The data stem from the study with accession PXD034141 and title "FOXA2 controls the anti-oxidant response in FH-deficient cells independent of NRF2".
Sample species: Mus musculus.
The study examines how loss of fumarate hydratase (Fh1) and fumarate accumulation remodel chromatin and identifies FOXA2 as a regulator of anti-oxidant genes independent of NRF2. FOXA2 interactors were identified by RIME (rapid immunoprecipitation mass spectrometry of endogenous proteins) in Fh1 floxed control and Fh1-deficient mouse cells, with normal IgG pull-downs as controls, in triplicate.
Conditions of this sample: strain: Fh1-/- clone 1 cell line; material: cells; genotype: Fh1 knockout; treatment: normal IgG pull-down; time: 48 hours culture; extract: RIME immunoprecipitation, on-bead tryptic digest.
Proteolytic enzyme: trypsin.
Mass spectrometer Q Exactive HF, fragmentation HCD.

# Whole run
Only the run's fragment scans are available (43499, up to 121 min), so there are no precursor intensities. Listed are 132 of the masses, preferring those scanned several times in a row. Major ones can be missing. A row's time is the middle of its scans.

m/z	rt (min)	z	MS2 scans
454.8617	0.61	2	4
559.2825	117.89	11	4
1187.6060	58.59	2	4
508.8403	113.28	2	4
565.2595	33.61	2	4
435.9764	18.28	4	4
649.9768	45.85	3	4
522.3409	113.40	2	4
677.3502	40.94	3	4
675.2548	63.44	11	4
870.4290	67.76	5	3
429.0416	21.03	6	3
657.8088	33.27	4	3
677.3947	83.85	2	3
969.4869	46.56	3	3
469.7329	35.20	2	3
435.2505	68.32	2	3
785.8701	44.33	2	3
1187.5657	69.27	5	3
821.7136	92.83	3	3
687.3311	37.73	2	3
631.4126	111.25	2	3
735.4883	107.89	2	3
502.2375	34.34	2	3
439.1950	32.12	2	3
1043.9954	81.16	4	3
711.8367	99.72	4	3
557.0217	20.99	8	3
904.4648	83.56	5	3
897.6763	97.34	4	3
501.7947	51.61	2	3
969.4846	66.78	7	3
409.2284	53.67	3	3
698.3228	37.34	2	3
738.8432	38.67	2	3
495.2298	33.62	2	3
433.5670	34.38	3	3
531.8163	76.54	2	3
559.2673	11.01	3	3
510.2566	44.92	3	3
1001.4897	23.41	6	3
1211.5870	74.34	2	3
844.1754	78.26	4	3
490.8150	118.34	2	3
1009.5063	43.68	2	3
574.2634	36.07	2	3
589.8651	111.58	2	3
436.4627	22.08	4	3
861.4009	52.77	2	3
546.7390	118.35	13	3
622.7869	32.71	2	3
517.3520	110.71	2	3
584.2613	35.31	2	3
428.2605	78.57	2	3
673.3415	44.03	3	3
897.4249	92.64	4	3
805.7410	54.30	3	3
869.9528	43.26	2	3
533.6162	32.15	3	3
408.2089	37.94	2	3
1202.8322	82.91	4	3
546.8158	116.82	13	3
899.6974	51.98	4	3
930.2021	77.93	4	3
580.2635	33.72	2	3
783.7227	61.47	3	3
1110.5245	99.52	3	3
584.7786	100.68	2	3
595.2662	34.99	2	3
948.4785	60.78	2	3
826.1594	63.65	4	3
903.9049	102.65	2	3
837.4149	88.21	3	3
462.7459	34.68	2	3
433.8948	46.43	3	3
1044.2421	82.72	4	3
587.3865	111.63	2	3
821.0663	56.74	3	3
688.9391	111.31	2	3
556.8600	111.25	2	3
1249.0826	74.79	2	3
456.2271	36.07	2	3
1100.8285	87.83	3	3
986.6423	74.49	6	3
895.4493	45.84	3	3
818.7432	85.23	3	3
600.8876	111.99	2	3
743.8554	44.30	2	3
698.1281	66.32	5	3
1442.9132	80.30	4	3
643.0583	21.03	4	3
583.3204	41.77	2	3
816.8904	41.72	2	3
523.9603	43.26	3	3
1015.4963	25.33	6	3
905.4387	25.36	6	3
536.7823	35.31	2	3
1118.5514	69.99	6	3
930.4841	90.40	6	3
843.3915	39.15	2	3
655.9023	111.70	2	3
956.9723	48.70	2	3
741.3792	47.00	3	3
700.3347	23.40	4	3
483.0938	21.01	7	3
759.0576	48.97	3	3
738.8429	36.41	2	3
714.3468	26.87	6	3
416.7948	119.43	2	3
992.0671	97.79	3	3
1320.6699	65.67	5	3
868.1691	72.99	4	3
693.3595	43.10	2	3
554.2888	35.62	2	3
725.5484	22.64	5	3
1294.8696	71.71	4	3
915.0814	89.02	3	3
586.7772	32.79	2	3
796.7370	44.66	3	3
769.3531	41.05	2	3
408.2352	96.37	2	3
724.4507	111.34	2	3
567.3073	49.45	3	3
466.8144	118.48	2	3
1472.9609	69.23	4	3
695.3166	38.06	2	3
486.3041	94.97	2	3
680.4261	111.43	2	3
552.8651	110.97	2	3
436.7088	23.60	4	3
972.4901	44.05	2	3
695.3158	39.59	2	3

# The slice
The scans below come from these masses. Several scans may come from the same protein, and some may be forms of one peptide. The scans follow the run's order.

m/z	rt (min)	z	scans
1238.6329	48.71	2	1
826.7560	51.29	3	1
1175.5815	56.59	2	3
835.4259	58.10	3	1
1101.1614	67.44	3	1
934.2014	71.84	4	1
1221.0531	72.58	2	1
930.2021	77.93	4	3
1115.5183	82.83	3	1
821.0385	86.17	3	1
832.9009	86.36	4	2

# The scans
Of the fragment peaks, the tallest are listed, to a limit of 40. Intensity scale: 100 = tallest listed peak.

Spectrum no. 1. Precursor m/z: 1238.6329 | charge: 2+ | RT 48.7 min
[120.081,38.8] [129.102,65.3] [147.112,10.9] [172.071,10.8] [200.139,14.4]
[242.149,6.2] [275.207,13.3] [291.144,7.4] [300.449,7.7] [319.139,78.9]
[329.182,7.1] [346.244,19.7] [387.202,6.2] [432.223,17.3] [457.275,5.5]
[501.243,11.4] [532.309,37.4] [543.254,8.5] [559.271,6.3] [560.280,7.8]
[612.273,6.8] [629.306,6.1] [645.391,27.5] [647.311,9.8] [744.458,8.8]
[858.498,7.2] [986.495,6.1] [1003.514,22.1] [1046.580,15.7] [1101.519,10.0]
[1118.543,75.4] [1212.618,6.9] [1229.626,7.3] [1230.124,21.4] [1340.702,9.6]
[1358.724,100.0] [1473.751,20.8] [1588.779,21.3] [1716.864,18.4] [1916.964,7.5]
Likeliest peptide: NGFIQSLKDDPSQSTNVLGEAKK
Chance of being right: 0.99
Assignments: {"1358.724": "y13", "319.139": "b3", "1118.543": "b10", "129.102": "y1-H2O", "120.081": "immonium F", "532.309": "y5", "645.391": "y6", "1003.514": "b9", "1230.124": "parent-NH3²⁺", "1588.779": "y15", "1473.751": "y14", "346.244": "y3", "1716.864": "y16", "432.223": "b4", "1046.580": "y10", "200.139": "AK internal", "275.207": "y2", "147.112": "y1", "172.071": "b2", "1101.519": "b21²⁺", "647.311": "b6", "1340.702": "y13-H2O", "744.458": "y7", "543.254": "b5-NH3", "560.280": "b5", "1916.964": "y18", "291.144": "a3", "1229.626": "parent-H2O²⁺", "858.498": "y8", "329.182": "IQS internal", "242.149": "IQ internal", "629.306": "b6-H2O", "986.495": "b9-NH3", "457.275": "y4-H2O"}

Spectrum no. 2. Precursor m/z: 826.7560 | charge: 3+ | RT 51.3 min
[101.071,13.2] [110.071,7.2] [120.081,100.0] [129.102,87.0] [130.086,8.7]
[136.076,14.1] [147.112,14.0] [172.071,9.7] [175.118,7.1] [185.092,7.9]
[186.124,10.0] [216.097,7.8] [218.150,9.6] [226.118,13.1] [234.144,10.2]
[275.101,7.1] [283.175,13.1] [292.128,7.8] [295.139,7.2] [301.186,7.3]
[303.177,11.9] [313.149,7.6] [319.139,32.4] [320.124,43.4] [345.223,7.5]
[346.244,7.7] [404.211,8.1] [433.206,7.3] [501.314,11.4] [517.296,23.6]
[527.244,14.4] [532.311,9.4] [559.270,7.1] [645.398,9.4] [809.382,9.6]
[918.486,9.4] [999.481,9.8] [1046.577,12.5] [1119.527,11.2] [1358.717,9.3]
Likeliest peptide: N(deam)GFIQSLKDDPSQSTNVLGEAKK picked at isotope +1
Chance of being right: 0.85
Assignments: {"120.081": "immonium F", "129.102": "y1-H2O", "320.124": "b3", "147.112": "y1", "101.071": "immonium Q", "1046.577": "y10", "1119.527": "b10", "645.398": "y6", "532.311": "y5", "1358.717": "y13", "130.086": "y1-NH3", "292.128": "a3", "346.244": "y3", "313.149": "PSQ internal", "433.206": "b4", "295.139": "PSQ-H2O internal"}

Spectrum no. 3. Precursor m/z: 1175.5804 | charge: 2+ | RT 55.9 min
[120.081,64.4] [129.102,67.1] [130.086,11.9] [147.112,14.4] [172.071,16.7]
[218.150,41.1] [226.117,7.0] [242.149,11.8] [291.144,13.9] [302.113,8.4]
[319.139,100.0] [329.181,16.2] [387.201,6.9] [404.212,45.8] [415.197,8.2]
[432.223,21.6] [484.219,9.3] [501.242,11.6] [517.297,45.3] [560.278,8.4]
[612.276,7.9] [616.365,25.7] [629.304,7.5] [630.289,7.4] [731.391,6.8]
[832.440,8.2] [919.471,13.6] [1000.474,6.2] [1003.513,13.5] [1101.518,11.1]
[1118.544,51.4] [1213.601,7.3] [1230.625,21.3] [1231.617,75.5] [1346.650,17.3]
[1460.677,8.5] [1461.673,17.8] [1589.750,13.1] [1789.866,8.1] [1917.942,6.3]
Likeliest peptide: NGFIQSLKDDPSQSTN(deam)VLGEAK picked at isotope +1
Chance of being right: 0.90
Assignments: {"319.139": "b3", "1231.617": "y12", "129.102": "y1-H2O", "120.081": "immonium F", "1118.544": "b10", "404.212": "y4", "517.297": "y5", "218.150": "y2", "616.365": "y6", "432.223": "b4", "1461.673": "y14", "1346.650": "y13", "172.071": "b2", "329.181": "y3-H2O", "147.112": "y1", "291.144": "a3", "919.471": "y9", "1003.513": "b9", "1589.750": "y15", "130.086": "y1-NH3", "242.149": "IQ internal", "1101.518": "b10-NH3", "560.278": "b5", "302.113": "b3-NH3", "415.197": "b4-NH3", "832.440": "y8", "1789.866": "y17", "629.304": "b6-H2O", "630.289": "b6-NH3", "1213.601": "y12-H2O", "731.391": "y7", "1917.942": "y18"}

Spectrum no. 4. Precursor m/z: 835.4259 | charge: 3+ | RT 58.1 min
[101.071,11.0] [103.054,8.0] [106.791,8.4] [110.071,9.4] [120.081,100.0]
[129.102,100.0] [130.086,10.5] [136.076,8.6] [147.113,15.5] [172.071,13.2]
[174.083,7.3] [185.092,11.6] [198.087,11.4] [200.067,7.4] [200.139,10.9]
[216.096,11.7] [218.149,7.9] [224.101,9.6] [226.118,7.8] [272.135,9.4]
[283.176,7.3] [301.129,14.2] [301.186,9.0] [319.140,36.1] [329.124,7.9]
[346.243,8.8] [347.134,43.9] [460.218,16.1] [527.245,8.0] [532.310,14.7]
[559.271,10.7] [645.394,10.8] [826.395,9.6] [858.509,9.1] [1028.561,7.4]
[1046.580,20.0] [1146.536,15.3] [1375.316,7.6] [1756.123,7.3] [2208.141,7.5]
Likeliest peptide: (fo)-NGFIQSLKDDPSQSTNVLGEAKK
Chance of being right: 0.30
Assignments: {"120.081": "immonium F", "129.102": "y1-H2O", "347.134": "b3", "319.140": "a3", "1046.580": "y10", "460.218": "b4", "147.113": "y1", "1146.536": "b10", "532.310": "y5", "172.071": "a2", "216.096": "QS internal", "185.092": "PS internal", "198.087": "QS-H2O internal", "101.071": "immonium Q", "200.139": "AK internal", "645.394": "y6", "130.086": "y1-NH3", "858.509": "y8", "346.243": "y3", "329.124": "b3-H2O", "1028.561": "y10-H2O", "200.067": "b2"}

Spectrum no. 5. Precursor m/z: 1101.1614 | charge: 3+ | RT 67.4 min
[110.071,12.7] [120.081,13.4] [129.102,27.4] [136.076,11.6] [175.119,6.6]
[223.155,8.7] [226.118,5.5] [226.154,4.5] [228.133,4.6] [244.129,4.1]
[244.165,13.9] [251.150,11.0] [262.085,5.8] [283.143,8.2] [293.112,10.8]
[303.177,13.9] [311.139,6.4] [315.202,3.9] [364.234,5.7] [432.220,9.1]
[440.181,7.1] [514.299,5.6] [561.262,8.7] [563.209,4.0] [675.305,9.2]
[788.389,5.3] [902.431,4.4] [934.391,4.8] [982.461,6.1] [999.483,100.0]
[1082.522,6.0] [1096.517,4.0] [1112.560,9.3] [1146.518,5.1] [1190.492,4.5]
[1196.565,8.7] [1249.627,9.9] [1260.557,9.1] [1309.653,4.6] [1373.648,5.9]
Likeliest peptide: ADN(deam)NFNKEQQN(deam)AFYEILNM(ox)PNLNEEQR
Chance of being right: 0.25
Other candidates: ADNN(deam)FNKEQQN(deam)AFYEILNM(ox)PNLNEEQR, probability 0.25; ADNN(deam)FNKEQQNAFYEILNM(ox)PNLNEEQR picked at isotope +1, probability 0.25; ADNNFN(deam)KEQQN(deam)AFYEILNM(ox)PNLNEEQR, probability 0.10
Assignments, taking the likeliest candidate: {"999.483": "y8", "303.177": "y2", "120.081": "immonium F", "136.076": "immonium Y", "293.112": "YE internal", "675.305": "y5", "432.220": "y3", "1260.557": "y10", "561.262": "y4", "1196.565": "y10-CH4SO", "283.143": "FY-CO internal", "440.181": "FYE internal", "175.119": "y1", "311.139": "FY internal", "982.461": "y8-NH3", "1082.522": "y9-CH4SO", "1373.648": "y11", "262.085": "NM(ox) internal", "788.389": "y6", "1146.518": "y9", "934.391": "b8", "1309.653": "y11-CH4SO", "228.133": "LN internal", "902.431": "y7", "563.209": "b5"}

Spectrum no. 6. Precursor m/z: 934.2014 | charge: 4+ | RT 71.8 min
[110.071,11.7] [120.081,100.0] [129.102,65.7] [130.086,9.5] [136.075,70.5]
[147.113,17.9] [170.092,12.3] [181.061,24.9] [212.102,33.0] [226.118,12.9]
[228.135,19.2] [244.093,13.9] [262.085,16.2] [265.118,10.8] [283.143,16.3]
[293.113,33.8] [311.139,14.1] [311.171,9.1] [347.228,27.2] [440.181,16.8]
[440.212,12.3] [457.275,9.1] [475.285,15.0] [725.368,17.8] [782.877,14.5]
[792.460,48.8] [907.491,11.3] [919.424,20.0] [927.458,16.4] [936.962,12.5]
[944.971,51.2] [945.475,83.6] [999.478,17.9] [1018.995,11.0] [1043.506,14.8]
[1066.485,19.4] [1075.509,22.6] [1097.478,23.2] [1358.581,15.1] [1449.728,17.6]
Likeliest peptide: FNKDQQSAFYEILNM(ox)PNLN(deam)EEQRN(deam)GFIQSLK
Chance of being right: 0.85
Assignments: {"120.081": "immonium F", "945.475": "y16²⁺ M+1", "136.075": "immonium Y", "129.102": "y1-H2O", "944.971": "y16²⁺", "792.460": "y7", "293.113": "YE internal", "212.102": "PN internal", "347.228": "y3", "1075.509": "y18²⁺", "919.424": "b8", "1066.485": "b9", "228.135": "LN internal", "147.113": "y1", "725.368": "y12²⁺", "1449.728": "y12", "440.181": "FYE internal", "283.143": "FY-CO internal", "262.085": "NM(ox) internal", "475.285": "y4", "1043.506": "y18-CH4SO²⁺", "782.877": "y13²⁺", "311.139": "FY internal", "244.093": "DQ internal", "440.212": "PNLN(deam) internal", "907.491": "y8", "265.118": "YE-CO internal", "130.086": "y1-NH3", "457.275": "y4-H2O"}

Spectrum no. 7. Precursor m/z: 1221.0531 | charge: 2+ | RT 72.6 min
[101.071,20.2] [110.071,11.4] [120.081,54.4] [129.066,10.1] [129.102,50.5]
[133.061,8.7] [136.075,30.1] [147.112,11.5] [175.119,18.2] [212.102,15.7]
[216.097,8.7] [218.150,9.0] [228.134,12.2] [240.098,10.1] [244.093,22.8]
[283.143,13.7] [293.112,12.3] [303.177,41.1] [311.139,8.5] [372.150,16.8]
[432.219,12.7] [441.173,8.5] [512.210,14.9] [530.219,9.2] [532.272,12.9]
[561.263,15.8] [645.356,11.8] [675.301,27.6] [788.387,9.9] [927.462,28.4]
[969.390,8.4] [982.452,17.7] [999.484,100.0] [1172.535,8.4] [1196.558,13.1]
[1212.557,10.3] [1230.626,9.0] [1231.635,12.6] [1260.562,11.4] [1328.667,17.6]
Likeliest peptide: DQQSAFYEILN(deam)MPNLNEEQR picked at isotope +1
Chance of being right: 0.90
Assignments: {"999.484": "y8", "120.081": "immonium F", "303.177": "y2", "136.075": "immonium Y", "675.301": "y5", "244.093": "b2", "101.071": "immonium Q", "175.119": "y1", "982.452": "y8-NH3", "372.150": "b3", "561.263": "y4", "212.102": "PN internal", "512.210": "b5-H2O", "283.143": "FY-CO internal", "432.219": "y3", "293.112": "YE internal", "228.134": "NL internal", "788.387": "y6", "530.219": "b5", "216.097": "a2", "311.139": "FY internal", "441.173": "b4-H2O", "969.390": "b8"}

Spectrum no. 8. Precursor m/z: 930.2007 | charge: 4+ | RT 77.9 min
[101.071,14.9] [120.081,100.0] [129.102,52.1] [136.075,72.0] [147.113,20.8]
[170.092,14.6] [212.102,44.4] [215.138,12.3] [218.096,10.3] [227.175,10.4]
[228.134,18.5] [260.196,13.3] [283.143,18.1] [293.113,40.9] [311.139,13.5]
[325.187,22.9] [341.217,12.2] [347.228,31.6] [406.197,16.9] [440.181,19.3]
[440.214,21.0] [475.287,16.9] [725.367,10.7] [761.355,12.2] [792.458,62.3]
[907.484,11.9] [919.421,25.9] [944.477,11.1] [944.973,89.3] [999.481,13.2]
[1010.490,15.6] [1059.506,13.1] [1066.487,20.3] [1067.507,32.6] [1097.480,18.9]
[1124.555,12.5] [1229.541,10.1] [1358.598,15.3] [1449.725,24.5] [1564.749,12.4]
Relative to scan 6, the neutral mass is about 16.00 Da lighter. Recurring here: scan 6's y1, y3, y4, y7, y8, y12, y12²⁺ and y16²⁺. Moved by the same mass, divided by the ion's charge: scan 6's y18²⁺ to 1067.507.
Likeliest peptide: FNKDQQSAFYEILNMPNLN(deam)EEQRN(deam)GFIQSLK
Chance of being right: 0.95
Assignments: {"120.081": "immonium F", "944.973": "y16²⁺", "136.075": "immonium Y", "792.458": "y7", "129.102": "y1-H2O", "212.102": "PN internal", "293.113": "YE internal", "1067.507": "y18²⁺", "347.228": "y3", "919.421": "b8", "1449.725": "y12", "325.187": "PNL internal", "440.214": "PNLN(deam) internal", "147.113": "y1", "1066.487": "b9", "440.181": "FYE internal", "228.134": "LN internal", "283.143": "FY-CO internal", "406.197": "YEI internal", "475.287": "y4", "1010.490": "y17²⁺", "1358.598": "b11", "101.071": "immonium Q", "311.139": "FY internal", "260.196": "y2", "1564.749": "y13", "761.355": "b6", "341.217": "ILN internal", "907.484": "y8", "725.367": "y12²⁺", "227.175": "IL internal", "1229.541": "b10"}

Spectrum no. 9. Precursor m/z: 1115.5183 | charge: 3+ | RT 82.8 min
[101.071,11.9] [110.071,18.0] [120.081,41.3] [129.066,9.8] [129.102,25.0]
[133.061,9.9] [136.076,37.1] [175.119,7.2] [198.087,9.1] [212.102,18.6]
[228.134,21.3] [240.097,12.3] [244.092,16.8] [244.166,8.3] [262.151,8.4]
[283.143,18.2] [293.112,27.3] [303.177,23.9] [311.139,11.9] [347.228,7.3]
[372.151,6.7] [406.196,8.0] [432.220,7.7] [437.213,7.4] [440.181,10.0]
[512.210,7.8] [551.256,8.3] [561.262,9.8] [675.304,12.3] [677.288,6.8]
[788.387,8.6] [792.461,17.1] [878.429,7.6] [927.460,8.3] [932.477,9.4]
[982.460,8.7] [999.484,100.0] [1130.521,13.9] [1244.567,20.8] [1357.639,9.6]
Likeliest peptide: DQQSAFYEILN(deam)M(ox)PNLNEEQRN(deam)GFIQSLK
Chance of being right: 0.15
Other candidates: DQQSAFYEILNM(ox)PN(deam)LNEEQRN(deam)GFIQSLK, probability 0.15; DQQSAFYEILNM(ox)PNLN(deam)EEQRN(deam)GFIQSLK, probability 0.10; DQQSAFYEILNM(ox)PNLNEEQRN(deam)GFIQSLK picked at isotope +1, probability 0.05
Assignments, taking the likeliest candidate: {"120.081": "immonium F", "136.076": "immonium Y", "129.102": "y1-H2O", "792.461": "y7", "244.092": "b2", "101.071": "immonium Q", "440.181": "FYE internal", "406.196": "YEI internal", "512.210": "b5-H2O", "347.228": "y3", "677.288": "b6", "372.151": "b3"}

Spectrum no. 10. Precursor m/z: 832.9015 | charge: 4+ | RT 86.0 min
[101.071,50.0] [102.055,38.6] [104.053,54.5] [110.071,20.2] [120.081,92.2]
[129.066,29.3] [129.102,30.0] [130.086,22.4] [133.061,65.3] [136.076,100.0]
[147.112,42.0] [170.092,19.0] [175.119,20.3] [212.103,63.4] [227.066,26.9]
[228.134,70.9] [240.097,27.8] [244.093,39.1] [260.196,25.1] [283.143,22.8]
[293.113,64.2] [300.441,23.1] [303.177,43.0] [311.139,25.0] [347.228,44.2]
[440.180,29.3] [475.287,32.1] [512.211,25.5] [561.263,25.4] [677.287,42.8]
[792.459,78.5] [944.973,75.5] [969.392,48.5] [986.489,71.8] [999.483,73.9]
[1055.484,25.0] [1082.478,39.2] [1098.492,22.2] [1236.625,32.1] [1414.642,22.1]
Likeliest peptide: DQQSAFYEILNMPN(deam)LNEEQRN(deam)GFIQSLK
Chance of being right: 0.30
Other candidates: DQQSAFYEILNMPNLN(deam)EEQRN(deam)GFIQSLK, probability 0.30; DQQSAFYEILNMPNLNEEQ(deam)RN(deam)GFIQSLK, probability 0.15
These differ only in where the modification sits.
Assignments, taking the likeliest candidate: {"136.076": "immonium Y", "120.081": "immonium F", "792.459": "y7", "944.973": "y16²⁺", "986.489": "y25³⁺", "228.134": "LN internal", "293.113": "YE internal", "104.053": "immonium M", "101.071": "immonium Q", "969.392": "b8", "347.228": "y3", "677.287": "b6", "147.112": "y1", "1082.478": "b9", "244.093": "b2", "102.055": "immonium E", "475.287": "y4", "129.102": "y1-H2O", "440.180": "FYE internal", "227.066": "b2-NH3", "512.211": "b5-H2O", "260.196": "y2", "311.139": "FY internal", "283.143": "FY-CO internal", "130.086": "y1-NH3"}

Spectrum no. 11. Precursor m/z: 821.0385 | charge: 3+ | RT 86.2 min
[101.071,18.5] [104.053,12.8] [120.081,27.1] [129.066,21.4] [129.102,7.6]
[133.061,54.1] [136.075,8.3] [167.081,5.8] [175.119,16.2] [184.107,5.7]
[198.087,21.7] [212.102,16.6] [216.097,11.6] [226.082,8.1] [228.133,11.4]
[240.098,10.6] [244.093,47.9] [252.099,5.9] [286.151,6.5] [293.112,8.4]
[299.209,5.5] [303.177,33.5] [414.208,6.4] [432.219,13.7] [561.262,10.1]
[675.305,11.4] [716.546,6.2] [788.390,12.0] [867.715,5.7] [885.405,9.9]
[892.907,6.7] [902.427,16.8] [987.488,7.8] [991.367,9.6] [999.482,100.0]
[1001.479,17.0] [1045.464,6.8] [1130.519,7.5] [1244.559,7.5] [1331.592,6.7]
Likeliest peptide: DQQSAFYEILNMPNLNEEQR, carrying a sodium ion in place of a proton (+21.982 Da) at an undetermined site
Chance of being right: 0.90
Assignments: {"999.482": "y8", "244.093": "b2", "303.177": "y2", "120.081": "immonium F", "101.071": "immonium Q", "902.427": "y7", "212.102": "PN internal", "175.119": "y1", "432.219": "y3", "104.053": "immonium M", "788.390": "y6", "216.097": "a2", "228.133": "LN internal", "675.305": "y5", "561.262": "y4", "885.405": "y7-NH3", "991.367": "b8", "136.075": "immonium Y", "226.082": "b2-H2O", "1244.559": "y10", "1130.519": "y9", "1331.592": "b11", "892.907": "y14²⁺", "286.151": "y2-NH3", "414.208": "y3-H2O", "184.107": "PN-CO internal"}

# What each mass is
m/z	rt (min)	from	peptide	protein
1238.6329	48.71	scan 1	NGFIQSLKDDPSQSTNVLGEAKK	spa of Staphylococcus aureus, a contaminant
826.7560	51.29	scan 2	N(deam)GFIQSLKDDPSQSTNVLGEAKK picked at isotope +1	spa of Staphylococcus aureus, a contaminant
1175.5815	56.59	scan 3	NGFIQSLKDDPSQSTN(deam)VLGEAK picked at isotope +1	spa of Staphylococcus aureus, a contaminant
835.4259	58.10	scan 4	(fo)-NGFIQSLKDDPSQSTNVLGEAKK (only a guess)	spa of Staphylococcus aureus, a contaminant, if the peptide is right
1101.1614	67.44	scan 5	ADN(deam)NFNKEQQN(deam)AFYEILNM(ox)PNLNEEQR (modification uncertain)	spa of Staphylococcus aureus, a contaminant
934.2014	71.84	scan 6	FNKDQQSAFYEILNM(ox)PNLN(deam)EEQRN(deam)GFIQSLK	spa of Staphylococcus aureus, a contaminant
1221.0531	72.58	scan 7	DQQSAFYEILN(deam)MPNLNEEQR picked at isotope +1	spa of Staphylococcus aureus, a contaminant
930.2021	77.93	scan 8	FNKDQQSAFYEILNMPNLN(deam)EEQRN(deam)GFIQSLK	spa of Staphylococcus aureus, a contaminant
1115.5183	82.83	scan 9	DQQSAFYEILN(deam)M(ox)PNLNEEQRN(deam)GFIQSLK (only a guess)	spa of Staphylococcus aureus, a contaminant, if the peptide is right
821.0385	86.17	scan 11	DQQSAFYEILNMPNLNEEQR plus a sodium ion in place of a proton (+21.982 Da), site not determined	spa of Staphylococcus aureus, a contaminant
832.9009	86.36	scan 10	DQQSAFYEILNMPN(deam)LNEEQRN(deam)GFIQSLK (only a guess)	spa of Staphylococcus aureus, a contaminant, if the peptide is right

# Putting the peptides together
- Scans 1, 2, 3, 5, 6, 7, 8 and 11: 5 peptides of Immunoglobulin G-binding protein A (spa, P38507, Staphylococcus aureus), a common contaminant. These scans cover residues 100-145 and 154-180 of its 508 residues. Scans 4, 9 and 10 may belong here too.